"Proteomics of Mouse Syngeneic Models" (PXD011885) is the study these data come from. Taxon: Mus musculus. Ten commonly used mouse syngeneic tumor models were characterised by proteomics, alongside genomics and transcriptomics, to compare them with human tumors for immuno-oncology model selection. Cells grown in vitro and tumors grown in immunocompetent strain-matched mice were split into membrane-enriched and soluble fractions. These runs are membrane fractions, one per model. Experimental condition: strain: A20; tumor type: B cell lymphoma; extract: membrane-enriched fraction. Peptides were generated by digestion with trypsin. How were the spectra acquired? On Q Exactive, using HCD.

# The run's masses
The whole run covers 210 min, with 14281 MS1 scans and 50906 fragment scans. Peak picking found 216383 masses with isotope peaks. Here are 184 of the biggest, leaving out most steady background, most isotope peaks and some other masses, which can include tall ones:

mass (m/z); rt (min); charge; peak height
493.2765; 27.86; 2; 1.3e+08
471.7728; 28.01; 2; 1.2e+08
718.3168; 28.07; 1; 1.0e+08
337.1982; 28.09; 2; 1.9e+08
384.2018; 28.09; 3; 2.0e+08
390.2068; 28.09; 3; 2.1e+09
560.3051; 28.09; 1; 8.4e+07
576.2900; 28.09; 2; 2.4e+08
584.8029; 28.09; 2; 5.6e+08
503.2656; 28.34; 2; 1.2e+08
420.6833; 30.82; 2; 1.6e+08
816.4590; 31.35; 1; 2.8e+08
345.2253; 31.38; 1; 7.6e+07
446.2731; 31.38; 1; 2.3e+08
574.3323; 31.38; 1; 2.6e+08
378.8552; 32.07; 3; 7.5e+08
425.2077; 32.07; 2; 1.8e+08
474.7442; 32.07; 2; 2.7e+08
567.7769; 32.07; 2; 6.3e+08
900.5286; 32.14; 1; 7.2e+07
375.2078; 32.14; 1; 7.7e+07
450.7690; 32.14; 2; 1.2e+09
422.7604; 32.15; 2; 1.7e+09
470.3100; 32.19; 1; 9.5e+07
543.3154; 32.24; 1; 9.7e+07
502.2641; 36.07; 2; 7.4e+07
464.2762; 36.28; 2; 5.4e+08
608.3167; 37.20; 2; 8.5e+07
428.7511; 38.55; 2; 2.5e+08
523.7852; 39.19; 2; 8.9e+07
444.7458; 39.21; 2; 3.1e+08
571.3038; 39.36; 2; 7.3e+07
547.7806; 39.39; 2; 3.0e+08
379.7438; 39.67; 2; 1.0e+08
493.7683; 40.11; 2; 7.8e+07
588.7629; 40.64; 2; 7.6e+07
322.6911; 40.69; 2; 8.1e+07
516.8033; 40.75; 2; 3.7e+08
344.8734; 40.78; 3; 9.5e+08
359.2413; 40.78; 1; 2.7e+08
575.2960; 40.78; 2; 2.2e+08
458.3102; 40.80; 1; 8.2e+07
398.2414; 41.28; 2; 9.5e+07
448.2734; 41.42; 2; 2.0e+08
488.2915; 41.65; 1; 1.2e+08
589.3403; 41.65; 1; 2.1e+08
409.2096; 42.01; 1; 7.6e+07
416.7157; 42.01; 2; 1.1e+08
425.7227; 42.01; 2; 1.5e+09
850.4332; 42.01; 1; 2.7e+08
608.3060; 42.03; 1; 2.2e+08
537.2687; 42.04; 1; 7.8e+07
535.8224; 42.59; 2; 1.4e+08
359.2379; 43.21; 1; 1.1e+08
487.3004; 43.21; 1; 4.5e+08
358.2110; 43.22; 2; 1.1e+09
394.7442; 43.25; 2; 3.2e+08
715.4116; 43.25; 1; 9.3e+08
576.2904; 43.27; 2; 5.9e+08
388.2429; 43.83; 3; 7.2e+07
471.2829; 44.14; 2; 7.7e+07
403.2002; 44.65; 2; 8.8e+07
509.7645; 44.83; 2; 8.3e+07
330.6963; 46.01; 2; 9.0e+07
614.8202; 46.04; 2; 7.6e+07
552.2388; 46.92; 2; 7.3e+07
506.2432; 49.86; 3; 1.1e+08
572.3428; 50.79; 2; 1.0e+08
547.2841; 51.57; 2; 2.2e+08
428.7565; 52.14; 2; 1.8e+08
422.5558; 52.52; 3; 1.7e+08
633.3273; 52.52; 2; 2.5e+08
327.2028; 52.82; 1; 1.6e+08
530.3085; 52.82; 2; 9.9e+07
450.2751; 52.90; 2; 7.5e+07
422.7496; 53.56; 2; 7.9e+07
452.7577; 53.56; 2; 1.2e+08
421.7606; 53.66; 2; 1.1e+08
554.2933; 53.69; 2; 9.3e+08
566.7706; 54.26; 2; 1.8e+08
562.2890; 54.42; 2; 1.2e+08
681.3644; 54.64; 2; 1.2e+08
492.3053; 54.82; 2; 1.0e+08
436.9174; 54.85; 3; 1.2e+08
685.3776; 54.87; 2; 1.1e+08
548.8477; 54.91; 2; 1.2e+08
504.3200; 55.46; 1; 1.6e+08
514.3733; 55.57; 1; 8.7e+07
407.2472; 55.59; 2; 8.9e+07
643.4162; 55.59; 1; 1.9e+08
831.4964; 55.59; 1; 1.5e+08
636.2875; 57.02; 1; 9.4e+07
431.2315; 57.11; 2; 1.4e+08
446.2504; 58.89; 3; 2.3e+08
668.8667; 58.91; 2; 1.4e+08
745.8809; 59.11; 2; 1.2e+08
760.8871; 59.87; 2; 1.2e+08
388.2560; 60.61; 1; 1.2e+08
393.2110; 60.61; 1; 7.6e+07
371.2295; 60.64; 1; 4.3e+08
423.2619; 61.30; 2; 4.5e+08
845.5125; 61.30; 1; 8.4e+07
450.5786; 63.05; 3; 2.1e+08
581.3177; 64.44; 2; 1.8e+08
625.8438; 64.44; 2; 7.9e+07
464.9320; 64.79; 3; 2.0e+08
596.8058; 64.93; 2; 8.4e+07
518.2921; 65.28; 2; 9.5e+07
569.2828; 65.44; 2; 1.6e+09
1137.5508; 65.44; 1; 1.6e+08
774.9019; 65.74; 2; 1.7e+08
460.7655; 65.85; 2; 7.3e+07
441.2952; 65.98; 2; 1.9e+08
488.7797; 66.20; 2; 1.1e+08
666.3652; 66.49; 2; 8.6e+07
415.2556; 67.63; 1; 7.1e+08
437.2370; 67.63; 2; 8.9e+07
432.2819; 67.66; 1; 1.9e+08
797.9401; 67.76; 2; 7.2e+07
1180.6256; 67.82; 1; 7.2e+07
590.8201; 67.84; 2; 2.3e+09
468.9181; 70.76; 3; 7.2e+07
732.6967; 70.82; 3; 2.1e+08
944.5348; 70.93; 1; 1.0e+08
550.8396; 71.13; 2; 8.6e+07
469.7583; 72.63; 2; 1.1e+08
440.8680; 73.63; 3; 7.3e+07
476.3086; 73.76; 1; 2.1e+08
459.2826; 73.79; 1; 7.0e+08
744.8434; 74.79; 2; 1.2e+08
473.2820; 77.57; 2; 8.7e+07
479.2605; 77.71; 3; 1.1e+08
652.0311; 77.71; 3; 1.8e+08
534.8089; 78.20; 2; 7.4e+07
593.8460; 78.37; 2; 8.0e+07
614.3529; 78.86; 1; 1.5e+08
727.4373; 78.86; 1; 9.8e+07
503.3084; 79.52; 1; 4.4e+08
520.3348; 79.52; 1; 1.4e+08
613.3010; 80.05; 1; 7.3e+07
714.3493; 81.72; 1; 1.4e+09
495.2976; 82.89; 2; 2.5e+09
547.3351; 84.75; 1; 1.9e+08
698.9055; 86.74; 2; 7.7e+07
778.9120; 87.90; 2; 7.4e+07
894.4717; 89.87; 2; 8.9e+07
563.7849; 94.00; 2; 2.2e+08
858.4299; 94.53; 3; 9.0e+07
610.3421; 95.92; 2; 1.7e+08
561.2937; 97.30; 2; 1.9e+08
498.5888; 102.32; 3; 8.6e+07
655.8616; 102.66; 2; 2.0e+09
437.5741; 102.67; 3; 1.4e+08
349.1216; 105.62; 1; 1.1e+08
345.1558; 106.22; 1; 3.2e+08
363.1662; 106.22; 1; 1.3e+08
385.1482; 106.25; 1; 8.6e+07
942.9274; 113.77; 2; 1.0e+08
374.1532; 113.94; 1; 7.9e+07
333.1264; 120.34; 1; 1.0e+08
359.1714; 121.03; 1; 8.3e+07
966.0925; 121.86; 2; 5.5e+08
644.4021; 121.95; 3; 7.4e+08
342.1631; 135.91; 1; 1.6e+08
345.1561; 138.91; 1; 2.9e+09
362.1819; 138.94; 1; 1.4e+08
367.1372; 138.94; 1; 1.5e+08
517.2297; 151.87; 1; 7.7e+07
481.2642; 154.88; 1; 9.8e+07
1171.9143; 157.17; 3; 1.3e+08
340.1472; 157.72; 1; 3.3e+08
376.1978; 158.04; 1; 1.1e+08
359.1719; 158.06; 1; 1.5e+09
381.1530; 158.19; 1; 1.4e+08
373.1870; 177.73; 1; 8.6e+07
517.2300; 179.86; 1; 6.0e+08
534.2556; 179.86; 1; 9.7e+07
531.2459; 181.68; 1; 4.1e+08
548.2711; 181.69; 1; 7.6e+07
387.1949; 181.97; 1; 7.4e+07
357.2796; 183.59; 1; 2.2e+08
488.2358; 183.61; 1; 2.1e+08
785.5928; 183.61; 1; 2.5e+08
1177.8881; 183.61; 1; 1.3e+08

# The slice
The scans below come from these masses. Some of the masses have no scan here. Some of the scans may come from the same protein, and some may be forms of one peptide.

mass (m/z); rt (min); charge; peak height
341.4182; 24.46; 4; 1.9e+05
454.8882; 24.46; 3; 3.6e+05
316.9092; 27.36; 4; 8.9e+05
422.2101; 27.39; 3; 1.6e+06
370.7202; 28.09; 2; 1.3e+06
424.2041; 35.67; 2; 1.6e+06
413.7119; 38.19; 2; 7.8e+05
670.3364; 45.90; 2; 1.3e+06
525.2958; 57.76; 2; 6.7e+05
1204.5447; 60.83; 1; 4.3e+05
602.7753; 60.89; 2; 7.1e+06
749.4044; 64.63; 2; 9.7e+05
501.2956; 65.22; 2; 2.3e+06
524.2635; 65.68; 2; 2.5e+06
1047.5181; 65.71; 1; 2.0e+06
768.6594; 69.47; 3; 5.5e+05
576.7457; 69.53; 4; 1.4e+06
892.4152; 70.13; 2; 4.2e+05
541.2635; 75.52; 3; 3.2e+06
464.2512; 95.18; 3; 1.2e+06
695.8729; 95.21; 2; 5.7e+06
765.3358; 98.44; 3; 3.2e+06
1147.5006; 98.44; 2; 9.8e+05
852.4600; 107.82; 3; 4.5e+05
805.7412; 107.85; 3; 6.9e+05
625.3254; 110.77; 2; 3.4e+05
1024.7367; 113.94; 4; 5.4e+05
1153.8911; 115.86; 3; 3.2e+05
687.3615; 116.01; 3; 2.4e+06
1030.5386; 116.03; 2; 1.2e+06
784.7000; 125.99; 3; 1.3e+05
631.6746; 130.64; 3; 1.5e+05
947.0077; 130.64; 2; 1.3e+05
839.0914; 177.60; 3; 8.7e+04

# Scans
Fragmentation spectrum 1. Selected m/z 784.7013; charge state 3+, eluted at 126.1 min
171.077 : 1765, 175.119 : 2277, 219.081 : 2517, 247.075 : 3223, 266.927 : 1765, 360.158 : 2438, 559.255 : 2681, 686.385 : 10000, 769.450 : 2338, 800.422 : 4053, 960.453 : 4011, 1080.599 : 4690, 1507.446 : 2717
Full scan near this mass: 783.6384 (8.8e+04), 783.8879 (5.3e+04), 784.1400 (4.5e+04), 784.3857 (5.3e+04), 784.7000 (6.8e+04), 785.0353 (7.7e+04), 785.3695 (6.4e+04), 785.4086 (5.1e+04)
Top hit: SGDWLLMDNVNFC(cam)NPSVLDR
Estimated confidence: good, 90%
Peaks accounted for:
* 175.12 = y_1+
* 219.08 = int MD-CO
* 247.08 = int MD
* 360.16 = int LMD
* 559.26 = b_5+
* 686.39 = y_6+
* 800.42 = y_7+
* 960.45 = y_8+

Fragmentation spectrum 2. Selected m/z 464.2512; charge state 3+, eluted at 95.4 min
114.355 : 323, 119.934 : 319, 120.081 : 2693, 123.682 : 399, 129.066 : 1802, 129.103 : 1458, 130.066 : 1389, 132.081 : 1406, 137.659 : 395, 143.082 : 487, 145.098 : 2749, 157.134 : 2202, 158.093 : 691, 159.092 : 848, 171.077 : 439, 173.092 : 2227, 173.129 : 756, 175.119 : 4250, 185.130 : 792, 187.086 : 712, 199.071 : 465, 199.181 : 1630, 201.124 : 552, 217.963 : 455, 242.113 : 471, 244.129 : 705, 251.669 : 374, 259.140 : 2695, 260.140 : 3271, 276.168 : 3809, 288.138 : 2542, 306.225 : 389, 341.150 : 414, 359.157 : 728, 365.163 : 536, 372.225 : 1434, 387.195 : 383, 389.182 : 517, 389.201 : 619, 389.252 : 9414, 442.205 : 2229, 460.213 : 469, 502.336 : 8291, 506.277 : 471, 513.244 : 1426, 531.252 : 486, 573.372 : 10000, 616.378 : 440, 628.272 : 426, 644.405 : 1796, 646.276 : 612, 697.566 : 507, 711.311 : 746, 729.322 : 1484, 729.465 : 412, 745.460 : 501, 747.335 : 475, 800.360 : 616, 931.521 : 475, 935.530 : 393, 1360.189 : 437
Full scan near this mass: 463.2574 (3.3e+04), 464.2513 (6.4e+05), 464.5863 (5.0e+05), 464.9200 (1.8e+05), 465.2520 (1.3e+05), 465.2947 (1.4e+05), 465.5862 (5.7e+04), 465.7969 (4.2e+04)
Top hit: TWTAADTAALITR
Estimated confidence: firm, 99%
Peaks accounted for:
* 143.08 = int AA
* 145.10 = int TA-CO
* 157.13 = int AL-CO
* 158.09 = y_1-NH3+
* 159.09 = immonium W
* 173.09 = int TA
* 175.12 = y_1+
* 185.13 = int AL
* 244.13 = int TAA
* 251.67 = y_4++
* 259.14 = y_2-NH3+
* 260.14 = a_2+
* 276.17 = y_2+
* 288.14 = b_2+
* 359.16 = int TAAD
* 372.23 = y_3-NH3+
* 389.18 = b_3+
* 389.25 = y_3+
* 442.21 = b_4-H2O+
* 460.21 = b_4+
* 502.34 = y_4+
* 513.24 = b_5-H2O+
* 531.25 = b_5+
* 573.37 = y_5+
* 628.27 = b_6-H2O+
* 644.41 = y_6+
* 646.28 = b_6+
* 729.32 = b_7-H2O+
* 745.46 = y_7+
* 747.34 = b_7+
* 800.36 = b_8-H2O+
* 931.52 = y_9+

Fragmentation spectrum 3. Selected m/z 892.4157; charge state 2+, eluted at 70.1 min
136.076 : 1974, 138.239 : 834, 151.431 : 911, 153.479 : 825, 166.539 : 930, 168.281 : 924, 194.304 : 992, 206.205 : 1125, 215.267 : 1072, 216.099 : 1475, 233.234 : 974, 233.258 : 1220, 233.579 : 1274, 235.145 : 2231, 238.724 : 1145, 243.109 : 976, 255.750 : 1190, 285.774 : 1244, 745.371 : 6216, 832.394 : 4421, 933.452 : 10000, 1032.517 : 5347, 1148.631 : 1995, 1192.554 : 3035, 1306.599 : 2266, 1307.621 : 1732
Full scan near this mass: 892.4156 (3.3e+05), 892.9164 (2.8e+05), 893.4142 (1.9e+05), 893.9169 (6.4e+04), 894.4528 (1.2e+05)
Top hit: YVSQNC(cam)VTSPMNIDR
Estimated confidence: good, 90%
Peaks accounted for:
* 136.08 = immonium Y
* 216.10 = int SQ
* 235.15 = a_2+
* 243.11 = int QN
* 745.37 = y_6+
* 832.39 = y_7+
* 933.45 = y_8+
* 1032.52 = y_9+
* 1192.55 = y_10+
* 1306.60 = y_11+

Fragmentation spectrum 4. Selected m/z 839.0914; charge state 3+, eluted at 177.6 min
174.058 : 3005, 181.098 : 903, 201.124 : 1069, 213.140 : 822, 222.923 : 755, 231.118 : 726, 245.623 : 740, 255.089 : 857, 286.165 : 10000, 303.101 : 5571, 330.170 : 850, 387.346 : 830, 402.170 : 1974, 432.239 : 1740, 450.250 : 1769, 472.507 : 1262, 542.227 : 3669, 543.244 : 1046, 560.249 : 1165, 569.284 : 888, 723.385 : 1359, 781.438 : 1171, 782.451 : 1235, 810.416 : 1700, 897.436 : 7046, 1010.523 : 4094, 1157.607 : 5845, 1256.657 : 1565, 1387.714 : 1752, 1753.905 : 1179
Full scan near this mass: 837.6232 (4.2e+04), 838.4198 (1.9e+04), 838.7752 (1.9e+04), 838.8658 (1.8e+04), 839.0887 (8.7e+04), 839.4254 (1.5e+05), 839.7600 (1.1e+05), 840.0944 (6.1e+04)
Top hit: (ac)-MEVTGISAPTVMVFISSSLNSFR
Estimated confidence: firm, 99%
Peaks accounted for:
* 174.06 = b_1+
* 201.12 = int VT
* 231.12 = int VM
* 303.10 = b_2+
* 402.17 = b_3+
* 542.23 = b_5-H2O+
* 560.25 = b_5+
* 723.39 = y_6+
* 810.42 = y_7+
* 897.44 = y_8+
* 1010.52 = y_9+
* 1157.61 = y_10+
* 1256.66 = y_11+
* 1387.71 = y_12+

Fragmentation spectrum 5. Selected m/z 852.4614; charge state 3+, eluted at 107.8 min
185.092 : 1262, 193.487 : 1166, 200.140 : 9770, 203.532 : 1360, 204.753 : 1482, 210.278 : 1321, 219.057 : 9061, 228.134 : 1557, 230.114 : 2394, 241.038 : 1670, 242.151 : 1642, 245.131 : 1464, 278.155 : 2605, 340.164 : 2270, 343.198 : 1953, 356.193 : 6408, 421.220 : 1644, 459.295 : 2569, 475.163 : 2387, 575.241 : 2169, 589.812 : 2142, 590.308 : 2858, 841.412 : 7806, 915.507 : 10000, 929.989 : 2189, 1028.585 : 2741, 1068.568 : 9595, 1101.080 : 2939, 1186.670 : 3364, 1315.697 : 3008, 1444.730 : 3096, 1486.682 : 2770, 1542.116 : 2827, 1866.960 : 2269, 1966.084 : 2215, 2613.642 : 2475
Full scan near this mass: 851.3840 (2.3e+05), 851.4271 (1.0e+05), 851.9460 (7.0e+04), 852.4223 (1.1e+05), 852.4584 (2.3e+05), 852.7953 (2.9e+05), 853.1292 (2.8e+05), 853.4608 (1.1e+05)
Top hit: NLQTQLTALQEEGTLGVYHAQLK
Estimated confidence: good, 90%
Peaks accounted for:
* 200.14 = a_2+
* 228.13 = b_2+
* 343.20 = int LQT
* 356.19 = b_3+
* 459.30 = y_4+
* 915.51 = y_8+
* 1028.59 = y_9+
* 1186.67 = y_11+
* 1315.70 = y_12+
* 1444.73 = y_13+

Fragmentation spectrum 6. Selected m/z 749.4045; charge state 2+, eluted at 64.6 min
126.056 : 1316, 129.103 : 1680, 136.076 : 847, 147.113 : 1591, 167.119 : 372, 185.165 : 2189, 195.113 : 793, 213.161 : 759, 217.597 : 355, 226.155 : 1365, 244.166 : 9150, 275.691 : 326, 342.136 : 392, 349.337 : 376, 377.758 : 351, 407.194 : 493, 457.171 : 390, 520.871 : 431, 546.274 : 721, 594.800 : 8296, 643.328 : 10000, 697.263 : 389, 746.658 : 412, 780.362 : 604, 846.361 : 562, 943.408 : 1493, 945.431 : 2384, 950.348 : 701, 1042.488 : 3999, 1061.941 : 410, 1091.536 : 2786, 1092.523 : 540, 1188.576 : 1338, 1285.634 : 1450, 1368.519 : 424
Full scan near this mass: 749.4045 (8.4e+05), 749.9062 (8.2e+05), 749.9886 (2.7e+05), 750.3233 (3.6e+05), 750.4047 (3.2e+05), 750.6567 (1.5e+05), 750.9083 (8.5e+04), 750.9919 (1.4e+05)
Top hit: VLPPPDSQSAYVPK
Estimated confidence: good, 90%
Peaks accounted for:
* 129.10 = y_1-H2O+
* 136.08 = immonium Y
* 147.11 = y_1+
* 167.12 = int PP-CO
* 185.17 = a_2+
* 195.11 = int PP
* 213.16 = b_2+
* 226.16 = y_2-H2O+
* 244.17 = y_2+
* 407.19 = int PPPD
* 546.27 = y_10++
* 594.80 = y_11++
* 643.33 = y_12++
* 1091.54 = y_10+
* 1285.63 = y_12+

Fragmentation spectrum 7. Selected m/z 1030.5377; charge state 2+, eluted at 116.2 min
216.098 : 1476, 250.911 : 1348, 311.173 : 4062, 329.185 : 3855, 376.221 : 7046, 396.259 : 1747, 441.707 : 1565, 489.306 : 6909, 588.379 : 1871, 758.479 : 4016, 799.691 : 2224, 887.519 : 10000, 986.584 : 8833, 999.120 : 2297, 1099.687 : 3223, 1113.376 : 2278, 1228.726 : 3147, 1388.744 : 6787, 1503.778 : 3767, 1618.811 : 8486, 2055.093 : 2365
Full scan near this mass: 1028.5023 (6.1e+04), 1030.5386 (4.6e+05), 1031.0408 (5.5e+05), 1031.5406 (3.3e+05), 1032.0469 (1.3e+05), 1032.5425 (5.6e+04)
Top hit: LGGTIDDC(cam)ELVEGLVLTQK
Estimated confidence: firm, 99%
Peaks accounted for:
* 216.10 = int GGT
* 311.17 = b_4-H2O+
* 329.19 = b_4+
* 376.22 = y_3+
* 489.31 = y_4+
* 588.38 = y_5+
* 758.48 = y_7+
* 887.52 = y_8+
* 986.58 = y_9+
* 1099.69 = y_10+
* 1228.73 = y_11+
* 1388.74 = y_12+
* 1503.78 = y_13+
* 1618.81 = y_14+

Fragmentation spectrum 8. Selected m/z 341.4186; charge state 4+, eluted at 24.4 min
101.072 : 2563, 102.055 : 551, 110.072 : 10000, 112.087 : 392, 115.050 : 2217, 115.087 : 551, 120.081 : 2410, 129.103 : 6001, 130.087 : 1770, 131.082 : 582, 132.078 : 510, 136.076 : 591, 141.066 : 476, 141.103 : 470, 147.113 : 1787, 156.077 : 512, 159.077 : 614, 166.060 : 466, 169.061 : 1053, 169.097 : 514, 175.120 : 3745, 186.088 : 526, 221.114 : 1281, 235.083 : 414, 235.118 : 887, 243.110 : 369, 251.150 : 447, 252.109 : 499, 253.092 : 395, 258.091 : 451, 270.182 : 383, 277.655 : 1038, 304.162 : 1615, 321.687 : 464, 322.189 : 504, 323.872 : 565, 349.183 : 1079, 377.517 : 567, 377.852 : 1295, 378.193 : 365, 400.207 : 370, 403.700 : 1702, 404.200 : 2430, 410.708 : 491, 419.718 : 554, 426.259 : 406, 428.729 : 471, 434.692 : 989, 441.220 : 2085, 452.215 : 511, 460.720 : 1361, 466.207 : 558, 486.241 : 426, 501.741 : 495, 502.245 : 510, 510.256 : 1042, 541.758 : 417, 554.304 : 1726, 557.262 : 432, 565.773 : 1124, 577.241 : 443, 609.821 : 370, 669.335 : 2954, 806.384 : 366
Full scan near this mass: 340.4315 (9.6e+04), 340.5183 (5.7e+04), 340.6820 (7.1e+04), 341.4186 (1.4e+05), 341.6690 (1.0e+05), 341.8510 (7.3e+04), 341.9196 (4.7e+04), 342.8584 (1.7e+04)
Top hit: TGGQVNHDLHER
Estimated confidence: firm, 99%
Peaks accounted for:
* 101.07 = immonium Q
* 102.06 = immonium E
* 110.07 = immonium H
* 112.09 = immonium R-NH3
* 115.05 = int GG
* 131.08 = a_2+
* 141.07 = b_2-H2O+
* 159.08 = b_2+
* 175.12 = y_1+
* 186.09 = int GQ
* 221.11 = y_3++
* 243.11 = int GGQ
* 251.15 = int LH
* 252.11 = int NH
* 253.09 = int HD
* 277.66 = y_4++
* 304.16 = y_2+
* 403.70 = y_6++
* 441.22 = y_3+
* 460.72 = y_7++
* 466.21 = int VNHD
* 501.74 = y_8-NH3++
* 502.25 = y_8-NH3++ M+1
* 510.26 = y_8++
* 554.30 = y_4+
* 557.26 = b_6+
* 565.77 = y_9-NH3++
* 669.34 = y_5+
* 806.38 = y_6+

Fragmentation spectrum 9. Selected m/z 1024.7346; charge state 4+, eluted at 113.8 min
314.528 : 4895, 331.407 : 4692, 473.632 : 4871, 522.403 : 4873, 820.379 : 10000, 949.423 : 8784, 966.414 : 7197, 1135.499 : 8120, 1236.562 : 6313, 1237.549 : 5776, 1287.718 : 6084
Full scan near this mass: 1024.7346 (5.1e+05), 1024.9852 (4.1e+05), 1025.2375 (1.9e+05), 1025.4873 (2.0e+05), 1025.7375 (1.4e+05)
Top hit: AWPTTESSHSLQGLGYQSC(cam)PTISSVALTWESSEGQQGK at M+1
Estimated confidence: tentative, 50%
Could also be: AWPTTESSHSLQGLGYQ(deam)SC(cam)PTISSVALTWESSEGQQGK - speculative, 5%; other - tentative, 45%
Peaks accounted for, taking the likeliest candidate:
* 820.38 = y_8+
* 949.42 = y_9+
* 1135.50 = y_10+
* 1236.56 = y_11+

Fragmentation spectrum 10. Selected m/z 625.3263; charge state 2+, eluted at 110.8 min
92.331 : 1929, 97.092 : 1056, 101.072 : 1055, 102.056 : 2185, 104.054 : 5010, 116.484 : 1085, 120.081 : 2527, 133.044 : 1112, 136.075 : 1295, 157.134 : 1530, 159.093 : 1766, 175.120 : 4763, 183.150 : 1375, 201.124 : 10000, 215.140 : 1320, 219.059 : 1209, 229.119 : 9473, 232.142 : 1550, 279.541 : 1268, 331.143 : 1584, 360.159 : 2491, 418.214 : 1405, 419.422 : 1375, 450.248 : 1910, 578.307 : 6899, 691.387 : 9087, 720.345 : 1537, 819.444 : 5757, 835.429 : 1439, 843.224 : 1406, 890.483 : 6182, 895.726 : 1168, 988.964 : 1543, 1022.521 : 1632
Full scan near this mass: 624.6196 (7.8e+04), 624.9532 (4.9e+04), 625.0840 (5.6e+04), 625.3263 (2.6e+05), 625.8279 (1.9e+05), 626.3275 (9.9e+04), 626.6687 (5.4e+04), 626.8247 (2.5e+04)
Top hit: DLMAQIQAFGR
Estimated confidence: firm, 99%
Peaks accounted for:
* 101.07 = immonium Q
* 104.05 = immonium M
* 120.08 = immonium F
* 175.12 = y_1+
* 201.12 = a_2+
* 229.12 = b_2+
* 232.14 = y_2+
* 331.14 = int MAQ
* 360.16 = b_3+
* 450.25 = y_4+
* 578.31 = y_5+
* 691.39 = y_6+
* 819.44 = y_7+
* 890.48 = y_8+

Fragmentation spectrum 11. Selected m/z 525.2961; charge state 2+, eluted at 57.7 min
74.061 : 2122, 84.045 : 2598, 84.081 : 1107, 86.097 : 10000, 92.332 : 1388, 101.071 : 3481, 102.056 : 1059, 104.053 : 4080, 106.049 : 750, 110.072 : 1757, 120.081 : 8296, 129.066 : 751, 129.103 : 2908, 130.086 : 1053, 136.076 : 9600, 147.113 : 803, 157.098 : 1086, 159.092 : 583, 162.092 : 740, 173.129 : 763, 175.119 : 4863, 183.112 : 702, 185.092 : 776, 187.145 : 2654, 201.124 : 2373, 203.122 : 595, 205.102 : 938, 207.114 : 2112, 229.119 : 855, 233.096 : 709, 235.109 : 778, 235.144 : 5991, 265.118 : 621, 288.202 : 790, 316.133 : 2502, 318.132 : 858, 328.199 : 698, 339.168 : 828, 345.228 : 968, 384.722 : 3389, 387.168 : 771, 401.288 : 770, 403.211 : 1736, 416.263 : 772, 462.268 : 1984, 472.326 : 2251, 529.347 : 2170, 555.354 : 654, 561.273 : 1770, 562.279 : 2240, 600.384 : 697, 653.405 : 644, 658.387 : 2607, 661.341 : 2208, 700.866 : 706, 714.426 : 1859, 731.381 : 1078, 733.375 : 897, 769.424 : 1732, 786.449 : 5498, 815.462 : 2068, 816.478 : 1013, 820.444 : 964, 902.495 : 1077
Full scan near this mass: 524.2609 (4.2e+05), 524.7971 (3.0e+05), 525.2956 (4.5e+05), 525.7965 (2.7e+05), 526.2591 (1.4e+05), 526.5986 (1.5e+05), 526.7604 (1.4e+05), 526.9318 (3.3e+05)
Top hit: FSTNQAIIR
Estimated confidence: firm, 98%
Peaks accounted for:
* 74.06 = immonium T
* 84.05 = immonium Q-NH3
* 86.10 = immonium L/I
* 101.07 = immonium Q
* 120.08 = immonium F
* 175.12 = y_1+
* 207.11 = a_2+
* 235.11 = b_2+
* 288.20 = y_2+
* 401.29 = y_3+
* 472.33 = y_4+
* 600.38 = y_5+
* 714.43 = y_6+
* 902.50 = y_8+
Probable second peptide in the scan: YVQELAAVR, charge 2, m/z 524.79; its peaks: y_4+ 416.26, y_5+ 529.35, y_6+ 658.39, y_7+ 786.45

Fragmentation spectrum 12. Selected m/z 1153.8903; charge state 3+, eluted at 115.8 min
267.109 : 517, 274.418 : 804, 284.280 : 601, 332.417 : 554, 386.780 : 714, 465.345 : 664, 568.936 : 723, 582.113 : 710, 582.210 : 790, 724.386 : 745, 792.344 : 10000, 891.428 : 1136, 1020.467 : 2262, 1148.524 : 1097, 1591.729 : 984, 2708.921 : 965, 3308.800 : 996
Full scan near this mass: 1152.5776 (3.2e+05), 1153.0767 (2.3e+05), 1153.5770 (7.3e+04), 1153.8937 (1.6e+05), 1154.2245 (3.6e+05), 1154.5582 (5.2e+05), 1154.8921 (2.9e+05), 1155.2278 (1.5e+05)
Top hit: GILSSQTENEGLASGPDVLGTDGLQEVPLC(cam)SC(cam)R
Estimated confidence: tentative, 60%
Could also be: other - tentative, 40%
Peaks accounted for:
* 582.21 = y_4+
* 792.34 = y_6+
* 891.43 = y_7+
* 1020.47 = y_8+
* 1148.52 = y_9+
* 1591.73 = y_14+

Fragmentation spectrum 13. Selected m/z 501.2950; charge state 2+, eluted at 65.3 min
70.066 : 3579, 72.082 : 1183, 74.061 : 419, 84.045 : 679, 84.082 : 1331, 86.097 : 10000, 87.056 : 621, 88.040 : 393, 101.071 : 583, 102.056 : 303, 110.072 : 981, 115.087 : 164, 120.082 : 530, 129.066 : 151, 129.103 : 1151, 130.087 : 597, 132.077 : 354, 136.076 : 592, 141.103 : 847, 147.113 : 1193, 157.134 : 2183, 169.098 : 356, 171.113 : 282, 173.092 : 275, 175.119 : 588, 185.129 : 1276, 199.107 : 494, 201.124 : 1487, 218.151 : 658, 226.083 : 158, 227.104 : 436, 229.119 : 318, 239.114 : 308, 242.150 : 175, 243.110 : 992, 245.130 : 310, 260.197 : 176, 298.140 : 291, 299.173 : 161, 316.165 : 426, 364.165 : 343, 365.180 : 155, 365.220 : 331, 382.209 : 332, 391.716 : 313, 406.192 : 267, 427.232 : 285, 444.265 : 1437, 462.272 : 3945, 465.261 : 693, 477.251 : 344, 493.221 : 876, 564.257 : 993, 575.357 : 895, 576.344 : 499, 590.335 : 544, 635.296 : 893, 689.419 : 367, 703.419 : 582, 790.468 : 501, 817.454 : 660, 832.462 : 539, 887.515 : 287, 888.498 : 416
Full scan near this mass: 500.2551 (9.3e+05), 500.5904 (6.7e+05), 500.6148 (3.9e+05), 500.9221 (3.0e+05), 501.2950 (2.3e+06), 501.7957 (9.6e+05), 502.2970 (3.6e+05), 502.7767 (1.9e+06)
Top hit: LANQIPFAK
Estimated confidence: firm, 99%
Peaks accounted for:
* 70.07 = immonium P
* 84.05 = immonium Q-NH3
* 84.08 = immonium K-NH3
* 86.10 = immonium L/I
* 87.06 = immonium N
* 101.07 = immonium Q
* 120.08 = immonium F
* 129.10 = y_1-H2O+
* 130.09 = y_1-NH3+
* 147.11 = y_1+
* 157.13 = a_2+
* 185.13 = b_2+
* 201.12 = y_2-NH3+
* 218.15 = y_2+
* 242.15 = int QI
* 243.11 = int NQ
* 245.13 = int PF
* 299.17 = b_3+
* 316.17 = int PFA
* 365.22 = y_3+
* 427.23 = b_4+
* 444.27 = y_4-H2O+
* 462.27 = y_4+
* 575.36 = y_5+
* 703.42 = y_6+
* 817.45 = y_7+
* 888.50 = y_8+

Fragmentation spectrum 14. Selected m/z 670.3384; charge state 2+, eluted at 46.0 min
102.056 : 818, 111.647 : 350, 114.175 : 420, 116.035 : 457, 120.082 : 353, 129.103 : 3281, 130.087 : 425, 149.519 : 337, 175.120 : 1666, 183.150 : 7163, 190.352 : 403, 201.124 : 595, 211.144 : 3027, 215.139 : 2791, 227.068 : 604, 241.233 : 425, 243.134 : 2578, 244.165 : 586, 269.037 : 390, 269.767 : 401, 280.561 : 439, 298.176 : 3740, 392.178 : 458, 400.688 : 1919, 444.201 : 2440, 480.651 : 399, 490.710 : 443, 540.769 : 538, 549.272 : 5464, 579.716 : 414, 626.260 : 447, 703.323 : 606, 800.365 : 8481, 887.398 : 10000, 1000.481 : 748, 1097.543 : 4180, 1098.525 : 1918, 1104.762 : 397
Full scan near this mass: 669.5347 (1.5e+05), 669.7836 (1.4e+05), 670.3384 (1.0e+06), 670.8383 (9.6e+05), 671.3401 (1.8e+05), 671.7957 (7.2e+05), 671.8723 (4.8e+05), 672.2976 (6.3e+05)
Top hit: IEPISPNGNQDR
Estimated confidence: firm, 99%
Peaks accounted for:
* 102.06 = immonium E
* 175.12 = y_1+
* 183.15 = int PI-CO
* 201.12 = int IS
* 211.14 = int PI
* 215.14 = a_2+
* 243.13 = b_2+
* 298.18 = int PIS
* 392.18 = y_7-NH3++
* 400.69 = y_7++
* 444.20 = y_8++
* 549.27 = y_10++
* 703.32 = y_6+
* 800.37 = y_7+
* 887.40 = y_8+
* 1000.48 = y_9+
* 1097.54 = y_10+

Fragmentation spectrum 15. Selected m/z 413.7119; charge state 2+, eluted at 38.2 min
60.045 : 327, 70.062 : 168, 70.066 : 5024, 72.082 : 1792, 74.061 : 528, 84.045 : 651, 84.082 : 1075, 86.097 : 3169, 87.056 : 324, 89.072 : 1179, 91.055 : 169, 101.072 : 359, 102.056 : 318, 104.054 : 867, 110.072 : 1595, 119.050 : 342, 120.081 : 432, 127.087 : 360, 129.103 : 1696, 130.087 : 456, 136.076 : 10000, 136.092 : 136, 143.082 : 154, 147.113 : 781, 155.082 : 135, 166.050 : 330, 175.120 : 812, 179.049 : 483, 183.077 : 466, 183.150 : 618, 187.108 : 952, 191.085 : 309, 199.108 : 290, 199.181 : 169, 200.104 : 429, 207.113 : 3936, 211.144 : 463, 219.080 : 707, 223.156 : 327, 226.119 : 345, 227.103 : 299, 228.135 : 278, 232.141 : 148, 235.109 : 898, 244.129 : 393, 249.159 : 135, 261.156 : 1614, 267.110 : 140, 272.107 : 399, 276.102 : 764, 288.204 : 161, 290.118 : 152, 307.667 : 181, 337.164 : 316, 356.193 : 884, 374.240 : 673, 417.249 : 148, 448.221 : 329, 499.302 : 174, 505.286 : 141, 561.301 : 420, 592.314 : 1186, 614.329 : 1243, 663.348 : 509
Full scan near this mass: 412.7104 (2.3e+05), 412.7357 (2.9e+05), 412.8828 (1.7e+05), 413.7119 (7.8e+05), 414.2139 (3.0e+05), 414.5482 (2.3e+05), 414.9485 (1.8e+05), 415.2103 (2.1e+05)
Top hit: YASMINK
Estimated confidence: firm, 99%
Peaks accounted for:
* 60.05 = immonium S
* 84.08 = immonium K-NH3
* 86.10 = immonium L/I
* 87.06 = immonium N
* 104.05 = immonium M
* 129.10 = y_1-H2O+
* 130.09 = y_1-NH3+
* 136.08 = immonium Y
* 147.11 = y_1+
* 191.09 = int SM-CO
* 207.11 = a_2+
* 219.08 = int SM
* 228.14 = int IN
* 235.11 = b_2+
* 244.13 = y_2-NH3+
* 261.16 = y_2+
* 272.11 = int ASM-H2O
* 290.12 = int ASM
* 374.24 = y_3+
* 505.29 = y_4+
* 592.31 = y_5+
* 663.35 = y_6+

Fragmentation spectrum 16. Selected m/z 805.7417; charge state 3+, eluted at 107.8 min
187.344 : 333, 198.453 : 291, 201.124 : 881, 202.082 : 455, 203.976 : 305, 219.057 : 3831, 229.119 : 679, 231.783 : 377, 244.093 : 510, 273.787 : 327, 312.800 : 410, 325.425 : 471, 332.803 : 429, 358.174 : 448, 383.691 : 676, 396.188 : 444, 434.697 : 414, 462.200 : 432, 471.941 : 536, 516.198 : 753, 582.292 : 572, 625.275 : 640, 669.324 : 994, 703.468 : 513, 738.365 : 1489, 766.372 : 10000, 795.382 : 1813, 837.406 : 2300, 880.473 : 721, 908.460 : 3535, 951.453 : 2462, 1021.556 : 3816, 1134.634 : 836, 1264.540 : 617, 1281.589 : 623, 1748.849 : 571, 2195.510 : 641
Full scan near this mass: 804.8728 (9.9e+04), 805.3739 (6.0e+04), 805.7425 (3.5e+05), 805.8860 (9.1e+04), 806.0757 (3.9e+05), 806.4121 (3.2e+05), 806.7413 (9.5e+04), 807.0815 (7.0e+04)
Top hit: DIMQHLGLILSNENAPSGGYSAK
Estimated confidence: firm, 99%
Peaks accounted for:
* 201.12 = a_2+
* 202.08 = int SN
* 229.12 = b_2+
* 244.09 = int NE
* 383.69 = y_8++
* 462.20 = int PSGGY
* 582.29 = y_6+
* 625.28 = b_5+
* 669.32 = y_7+
* 738.37 = b_6+
* 766.37 = y_8+
* 795.38 = b_7+
* 837.41 = y_9+
* 880.47 = a_8+
* 908.46 = b_8+
* 951.45 = y_10+
* 1021.56 = b_9+
* 1134.63 = b_10+
* 1264.54 = y_13-NH3+
* 1281.59 = y_13+

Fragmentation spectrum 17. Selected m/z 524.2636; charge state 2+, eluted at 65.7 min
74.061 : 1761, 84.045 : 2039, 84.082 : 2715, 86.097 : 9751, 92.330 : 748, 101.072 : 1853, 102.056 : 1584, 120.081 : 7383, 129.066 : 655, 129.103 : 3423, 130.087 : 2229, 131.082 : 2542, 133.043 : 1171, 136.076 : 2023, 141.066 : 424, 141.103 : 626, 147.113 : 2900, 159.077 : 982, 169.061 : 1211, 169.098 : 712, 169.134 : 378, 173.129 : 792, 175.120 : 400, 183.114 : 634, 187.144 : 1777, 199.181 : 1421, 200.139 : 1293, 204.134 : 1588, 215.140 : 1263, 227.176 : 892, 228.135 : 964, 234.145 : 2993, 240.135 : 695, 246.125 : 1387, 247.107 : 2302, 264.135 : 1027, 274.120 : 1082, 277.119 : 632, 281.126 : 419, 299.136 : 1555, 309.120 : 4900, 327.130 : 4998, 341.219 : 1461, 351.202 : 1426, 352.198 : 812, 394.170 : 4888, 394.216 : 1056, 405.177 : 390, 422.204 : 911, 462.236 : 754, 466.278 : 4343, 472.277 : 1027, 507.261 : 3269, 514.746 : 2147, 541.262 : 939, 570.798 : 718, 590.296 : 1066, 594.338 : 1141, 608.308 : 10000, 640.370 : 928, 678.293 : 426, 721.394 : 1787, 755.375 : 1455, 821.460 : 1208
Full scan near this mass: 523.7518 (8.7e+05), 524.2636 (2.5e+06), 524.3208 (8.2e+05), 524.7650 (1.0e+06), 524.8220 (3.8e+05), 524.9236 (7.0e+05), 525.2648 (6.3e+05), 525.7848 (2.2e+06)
Top hit: (pyro)-QGGTLTLC(cam)SK
Estimated confidence: firm, 99%
Peaks accounted for:
* 74.06 = immonium T
* 84.05 = a_1+
* 84.08 = immonium K-NH3
* 86.10 = immonium L/I
* 101.07 = immonium Q
* 129.10 = y_1-H2O+
* 130.09 = y_1-NH3+
* 131.08 = int GT-CO
* 133.04 = immonium C(cam)
* 141.07 = a_2+
* 147.11 = y_1+
* 159.08 = int GT
* 169.06 = b_2+
* 187.14 = int TL-CO
* 215.14 = int TL
* 234.15 = y_2+
* 299.14 = a_4+
* 309.12 = b_4-H2O+
* 327.13 = b_4+
* 352.20 = y_6-H2O++
* 422.20 = b_5-H2O+
* 507.26 = y_4+
* 541.26 = b_6+
* 590.30 = y_5-H2O+
* 608.31 = y_5+
* 721.39 = y_6+
Probable second peptide in the scan: LLNIQPPPR, charge 2, m/z 524.32; its peaks: y_1+ 175.12, b_2+ 227.18, b_3+ 341.22, y_4+ 466.28, y_5+ 594.34, y_7+ 821.46

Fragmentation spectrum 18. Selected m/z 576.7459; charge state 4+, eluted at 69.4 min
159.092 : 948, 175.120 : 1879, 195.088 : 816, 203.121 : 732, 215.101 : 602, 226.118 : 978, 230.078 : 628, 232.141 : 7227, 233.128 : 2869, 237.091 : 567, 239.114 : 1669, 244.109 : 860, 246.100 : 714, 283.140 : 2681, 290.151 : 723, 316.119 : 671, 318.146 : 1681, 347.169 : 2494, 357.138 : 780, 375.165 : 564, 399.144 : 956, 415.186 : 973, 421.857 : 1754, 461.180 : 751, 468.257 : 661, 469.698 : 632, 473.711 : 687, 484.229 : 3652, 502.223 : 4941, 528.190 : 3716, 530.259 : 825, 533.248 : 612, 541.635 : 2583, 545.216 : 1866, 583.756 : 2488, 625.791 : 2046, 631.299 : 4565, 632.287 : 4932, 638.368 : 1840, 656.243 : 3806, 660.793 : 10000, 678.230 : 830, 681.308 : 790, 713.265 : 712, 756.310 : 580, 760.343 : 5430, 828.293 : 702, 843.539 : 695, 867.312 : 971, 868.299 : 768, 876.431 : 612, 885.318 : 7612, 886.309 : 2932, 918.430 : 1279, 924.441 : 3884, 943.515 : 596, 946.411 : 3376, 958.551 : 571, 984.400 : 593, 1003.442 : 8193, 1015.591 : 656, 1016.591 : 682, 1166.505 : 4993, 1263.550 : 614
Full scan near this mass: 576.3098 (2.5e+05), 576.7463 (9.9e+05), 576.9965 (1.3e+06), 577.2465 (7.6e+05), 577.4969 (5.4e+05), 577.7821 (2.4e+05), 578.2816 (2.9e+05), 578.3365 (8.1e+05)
Top hit: HTC(cam)EQGDGVGPYGWEFHDGR
Estimated confidence: firm, 99%
Peaks accounted for:
* 159.09 = immonium W
* 175.12 = y_1+
* 230.08 = int GDG
* 232.14 = y_2+
* 239.11 = b_2+
* 244.11 = int GW
* 318.15 = int GPY
* 347.17 = y_3+
* 357.14 = b_6++
* 375.17 = int GPYG
* 399.14 = b_3+
* 421.86 = y_10+++
* 473.71 = y_7++
* 484.23 = y_4+
* 502.22 = y_8++
* 528.19 = b_4+
* 583.76 = y_9++
* 631.30 = y_5+
* 632.29 = y_10++
* 656.24 = b_5+
* 660.79 = y_11++
* 713.27 = b_6+
* 760.34 = y_6+
* 828.29 = b_7+
* 867.31 = b_8-H2O+
* 868.30 = b_8-NH3+
* 885.32 = b_8+
* 946.41 = y_7+
* 984.40 = b_9+
* 1003.44 = y_8+
* 1166.51 = y_9+
* 1263.55 = y_10+

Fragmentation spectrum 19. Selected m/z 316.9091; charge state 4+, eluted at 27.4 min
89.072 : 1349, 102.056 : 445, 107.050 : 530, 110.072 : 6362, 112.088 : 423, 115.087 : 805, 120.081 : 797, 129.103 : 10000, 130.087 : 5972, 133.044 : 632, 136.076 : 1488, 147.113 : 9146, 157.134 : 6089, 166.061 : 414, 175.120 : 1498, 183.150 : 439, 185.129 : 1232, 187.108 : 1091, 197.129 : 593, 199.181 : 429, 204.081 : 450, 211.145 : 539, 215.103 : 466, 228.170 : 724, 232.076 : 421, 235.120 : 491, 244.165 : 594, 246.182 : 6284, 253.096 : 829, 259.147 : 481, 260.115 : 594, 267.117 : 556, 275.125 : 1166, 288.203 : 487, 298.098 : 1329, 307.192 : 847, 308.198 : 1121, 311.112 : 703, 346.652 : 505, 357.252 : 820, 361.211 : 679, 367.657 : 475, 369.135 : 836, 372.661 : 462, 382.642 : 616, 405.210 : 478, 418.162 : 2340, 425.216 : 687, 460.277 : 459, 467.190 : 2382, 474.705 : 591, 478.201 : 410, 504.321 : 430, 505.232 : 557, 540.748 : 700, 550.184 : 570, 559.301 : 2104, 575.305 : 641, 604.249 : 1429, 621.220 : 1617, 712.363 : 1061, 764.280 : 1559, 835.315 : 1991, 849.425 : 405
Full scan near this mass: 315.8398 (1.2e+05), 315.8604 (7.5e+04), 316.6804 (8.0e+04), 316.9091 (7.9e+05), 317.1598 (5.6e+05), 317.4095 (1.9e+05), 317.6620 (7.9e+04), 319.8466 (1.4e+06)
Top hit: ALAC(cam)HHDVDVK
Estimated confidence: firm, 99%
Peaks accounted for:
* 110.07 = immonium H
* 129.10 = y_1-H2O+
* 130.09 = y_1-NH3+
* 133.04 = immonium C(cam)
* 147.11 = y_1+
* 157.13 = a_2+
* 185.13 = b_2+
* 187.11 = int DV-CO
* 204.08 = int AC(cam)-CO
* 215.10 = int DV
* 228.17 = a_3+
* 232.08 = int AC(cam)
* 246.18 = y_2+
* 253.10 = int HD
* 275.13 = int HH
* 298.10 = int C(cam)H
* 361.21 = y_3+
* 369.14 = int AC(cam)H
* 425.22 = y_7++
* 460.28 = y_4+
* 467.19 = int HDVD
* 505.23 = y_8++
* 540.75 = y_9++
* 550.18 = int C(cam)HHD
* 575.31 = y_5+
* 712.36 = y_6+
* 849.43 = y_7+

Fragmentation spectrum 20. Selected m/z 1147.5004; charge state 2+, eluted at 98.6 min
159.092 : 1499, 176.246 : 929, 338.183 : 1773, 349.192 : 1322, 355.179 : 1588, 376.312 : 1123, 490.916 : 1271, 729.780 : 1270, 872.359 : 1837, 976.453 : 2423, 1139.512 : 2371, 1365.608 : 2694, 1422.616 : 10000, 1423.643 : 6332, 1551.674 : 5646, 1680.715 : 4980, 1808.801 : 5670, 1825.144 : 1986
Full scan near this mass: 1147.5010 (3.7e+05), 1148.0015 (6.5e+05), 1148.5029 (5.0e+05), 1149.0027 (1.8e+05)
Top hit: APWMEQEGPEYWEEQTQR
Estimated confidence: good, 90%
Peaks accounted for:
* 159.09 = immonium W
* 355.18 = b_3+
* 872.36 = b_7+
* 976.45 = y_7+
* 1139.51 = y_8+
* 1365.61 = y_10+
* 1422.62 = y_11+
* 1551.67 = y_12+
* 1808.80 = y_14+

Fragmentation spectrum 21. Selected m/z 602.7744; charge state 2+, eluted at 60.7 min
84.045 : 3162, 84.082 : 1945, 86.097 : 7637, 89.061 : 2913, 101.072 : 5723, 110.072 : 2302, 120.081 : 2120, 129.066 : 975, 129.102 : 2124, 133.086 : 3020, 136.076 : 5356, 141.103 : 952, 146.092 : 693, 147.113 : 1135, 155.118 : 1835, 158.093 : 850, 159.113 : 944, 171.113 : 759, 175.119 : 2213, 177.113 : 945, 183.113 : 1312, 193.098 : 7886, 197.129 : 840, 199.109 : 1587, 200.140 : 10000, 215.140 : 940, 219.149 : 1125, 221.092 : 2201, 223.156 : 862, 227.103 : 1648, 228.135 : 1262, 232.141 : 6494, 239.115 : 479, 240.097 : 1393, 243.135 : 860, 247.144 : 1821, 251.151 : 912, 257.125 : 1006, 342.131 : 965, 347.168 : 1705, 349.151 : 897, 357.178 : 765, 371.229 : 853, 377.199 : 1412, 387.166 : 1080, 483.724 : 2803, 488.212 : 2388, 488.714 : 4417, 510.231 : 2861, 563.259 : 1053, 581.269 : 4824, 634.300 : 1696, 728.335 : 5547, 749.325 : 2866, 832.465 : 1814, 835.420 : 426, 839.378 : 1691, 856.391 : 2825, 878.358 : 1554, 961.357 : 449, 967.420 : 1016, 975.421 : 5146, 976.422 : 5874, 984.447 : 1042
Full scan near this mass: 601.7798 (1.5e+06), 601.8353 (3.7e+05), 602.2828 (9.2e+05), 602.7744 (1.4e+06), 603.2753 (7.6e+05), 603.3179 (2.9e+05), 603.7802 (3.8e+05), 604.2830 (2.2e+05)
Top hit: GYQQFAYDGR
Estimated confidence: firm, 99%
Peaks accounted for:
* 84.05 = immonium Q-NH3
* 101.07 = immonium Q
* 120.08 = immonium F
* 136.08 = immonium Y
* 158.09 = y_1-NH3+
* 175.12 = y_1+
* 193.10 = a_2+
* 221.09 = b_2+
* 232.14 = y_2+
* 347.17 = y_3+
* 349.15 = b_3+
* 483.72 = y_8-H2O++
* 510.23 = y_4+
* 563.26 = y_5-H2O+
* 581.27 = y_5+
* 728.34 = y_6+
* 856.39 = y_7+
* 967.42 = y_8-NH3+
* 984.45 = y_8+

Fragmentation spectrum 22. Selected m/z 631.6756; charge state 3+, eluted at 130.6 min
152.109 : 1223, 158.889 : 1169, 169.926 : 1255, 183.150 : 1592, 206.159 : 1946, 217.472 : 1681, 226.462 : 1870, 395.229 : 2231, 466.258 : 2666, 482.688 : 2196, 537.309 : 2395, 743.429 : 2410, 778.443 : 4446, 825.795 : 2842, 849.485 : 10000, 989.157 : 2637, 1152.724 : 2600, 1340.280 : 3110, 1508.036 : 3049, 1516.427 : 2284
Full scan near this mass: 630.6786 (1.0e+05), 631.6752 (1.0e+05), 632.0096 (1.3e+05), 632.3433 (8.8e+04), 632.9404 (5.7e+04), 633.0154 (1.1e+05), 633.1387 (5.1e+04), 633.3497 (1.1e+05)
Top hit: ELQGSLDSTLAQLAAFTK
Estimated confidence: good, 90%
Peaks accounted for:
* 395.23 = y_3+
* 466.26 = y_4+
* 537.31 = y_5+
* 778.44 = y_7+
* 849.49 = y_8+

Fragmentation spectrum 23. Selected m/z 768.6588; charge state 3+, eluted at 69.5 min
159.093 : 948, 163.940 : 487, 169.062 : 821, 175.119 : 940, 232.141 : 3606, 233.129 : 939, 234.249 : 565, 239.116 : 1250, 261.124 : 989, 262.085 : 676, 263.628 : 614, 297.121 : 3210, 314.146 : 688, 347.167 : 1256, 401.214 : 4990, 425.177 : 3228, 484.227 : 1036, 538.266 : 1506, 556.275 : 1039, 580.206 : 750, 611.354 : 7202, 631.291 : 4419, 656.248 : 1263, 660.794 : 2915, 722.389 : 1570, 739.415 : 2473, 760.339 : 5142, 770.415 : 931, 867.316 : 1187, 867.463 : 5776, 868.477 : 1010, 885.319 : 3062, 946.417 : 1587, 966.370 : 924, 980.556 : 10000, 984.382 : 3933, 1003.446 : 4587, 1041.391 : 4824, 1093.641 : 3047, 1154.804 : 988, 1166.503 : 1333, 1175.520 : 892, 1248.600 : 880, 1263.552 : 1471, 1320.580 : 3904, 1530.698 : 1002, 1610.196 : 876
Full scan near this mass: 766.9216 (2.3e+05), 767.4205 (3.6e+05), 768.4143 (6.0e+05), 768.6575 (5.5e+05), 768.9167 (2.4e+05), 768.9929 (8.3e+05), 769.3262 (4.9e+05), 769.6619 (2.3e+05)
The same neutral mass as scan 18, at another charge and at about the same time. The peaks in common include scan 18's y_4+, y_5+, y_6+, y_7+, y_8+, y_9+, y_10+ and y_11++.
Top hit: HTC(cam)EQGDGVGPYGWEFHDGR
Estimated confidence: firm, 99%
Peaks accounted for:
* 159.09 = immonium W
* 175.12 = y_1+
* 232.14 = y_2+
* 233.13 = int PY-CO
* 239.12 = b_2+
* 261.12 = int PY
* 262.09 = int TC(cam)
* 347.17 = y_3+
* 484.23 = y_4+
* 631.29 = y_5+
* 656.25 = b_5+
* 660.79 = y_11++
* 760.34 = y_6+
* 867.32 = b_8-H2O+
* 885.32 = b_8+
* 946.42 = y_7+
* 966.37 = b_9-H2O+
* 984.38 = b_9+
* 1003.45 = y_8+
* 1166.50 = y_9+
* 1263.55 = y_10+
* 1320.58 = y_11+

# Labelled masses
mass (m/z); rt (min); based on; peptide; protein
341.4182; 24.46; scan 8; TGGQVNHDLHER; Mdn1
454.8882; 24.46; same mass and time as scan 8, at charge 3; TGGQVNHDLHER; Mdn1
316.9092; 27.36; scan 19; ALAC(cam)HHDVDVK; Armc10
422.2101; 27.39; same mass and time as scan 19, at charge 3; ALAC(cam)HHDVDVK; Armc10
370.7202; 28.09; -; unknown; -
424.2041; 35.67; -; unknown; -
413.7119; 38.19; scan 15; YASMINK; Ndufa3
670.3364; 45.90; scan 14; IEPISPNGNQDR; gag
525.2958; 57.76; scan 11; FSTNQAIIR; Armc10
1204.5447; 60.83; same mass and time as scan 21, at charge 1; GYQQFAYDGR; H2-K1
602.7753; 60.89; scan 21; GYQQFAYDGR; H2-K1
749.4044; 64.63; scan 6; VLPPPDSQSAYVPK; gag
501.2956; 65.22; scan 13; LANQIPFAK; Armc10
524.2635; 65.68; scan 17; (pyro)-QGGTLTLC(cam)SK; gag
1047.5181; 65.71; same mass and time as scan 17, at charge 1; (pyro)-QGGTLTLC(cam)SK; gag
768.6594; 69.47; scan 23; HTC(cam)EQGDGVGPYGWEFHDGR; Mogs
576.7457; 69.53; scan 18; HTC(cam)EQGDGVGPYGWEFHDGR; Mogs
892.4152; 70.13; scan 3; YVSQNC(cam)VTSPMNIDR; Ehmt1
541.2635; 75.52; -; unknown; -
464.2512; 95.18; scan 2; TWTAADTAALITR; H2-K1
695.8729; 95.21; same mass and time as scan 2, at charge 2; TWTAADTAALITR; H2-K1
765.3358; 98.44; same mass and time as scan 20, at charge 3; APWMEQEGPEYWEEQTQR; H2-K1
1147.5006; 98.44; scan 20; APWMEQEGPEYWEEQTQR; H2-K1
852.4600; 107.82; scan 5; NLQTQLTALQEEGTLGVYHAQLK; Golgb1
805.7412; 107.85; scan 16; DIMQHLGLILSNENAPSGGYSAK; gag
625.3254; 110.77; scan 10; DLMAQIQAFGR; Golgb1
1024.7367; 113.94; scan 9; AWPTTESSHSLQGLGYQSC(cam)PTISSVALTWESSEGQQGK at M+1 (only a guess); gag, if the peptide is right
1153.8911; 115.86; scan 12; GILSSQTENEGLASGPDVLGTDGLQEVPLC(cam)SC(cam)R (uncertain); Ehmt1, if the peptide is right
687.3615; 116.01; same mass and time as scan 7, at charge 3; LGGTIDDC(cam)ELVEGLVLTQK; Cct4
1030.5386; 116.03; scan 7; LGGTIDDC(cam)ELVEGLVLTQK; Cct4
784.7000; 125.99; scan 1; SGDWLLMDNVNFC(cam)NPSVLDR; Mdn1
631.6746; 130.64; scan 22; ELQGSLDSTLAQLAAFTK; Golgb1
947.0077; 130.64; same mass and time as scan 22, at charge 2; ELQGSLDSTLAQLAAFTK; Golgb1
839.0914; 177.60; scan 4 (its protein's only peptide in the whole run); (ac)-MEVTGISAPTVMVFISSSLNSFR; Tbcb (rests on one peptide)

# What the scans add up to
- Scans 1 and 8: 2 peptides of Midasin (Mdn1, A2ANY6). These scans cover residues 82-93 and 2230-2249 of its 5589 residues.
- Scans 2, 20 and 21: 3 peptides of H-2 class I histocompatibility antigen, K-D alpha chain (H2-K1, P01902). These scans cover residues 70-87, 133-142 and 153-165 of its 368 residues.
- Scans 5, 10 and 22: 3 peptides of Golgb1 protein (Golgb1, B2RWW2). These scans cover residues 2163-2180, 2594-2616 and 2709-2719 of its 3238 residues.
- Scans 6, 14, 16 and 17: 4 peptides of human endogenous retrovirus K endopeptidase (gag, Q61213). These scans cover residues 479-488, 509-522, 764-786 and 810-821 of its 827 residues. Scan 9 may belong here too.
- Scans 11, 13 and 19: 3 peptides of Armadillo repeat-containing protein 10 (Armc10, Q9D0L7). These scans cover residues 90-98, 260-268 and 286-296 of its 306 residues.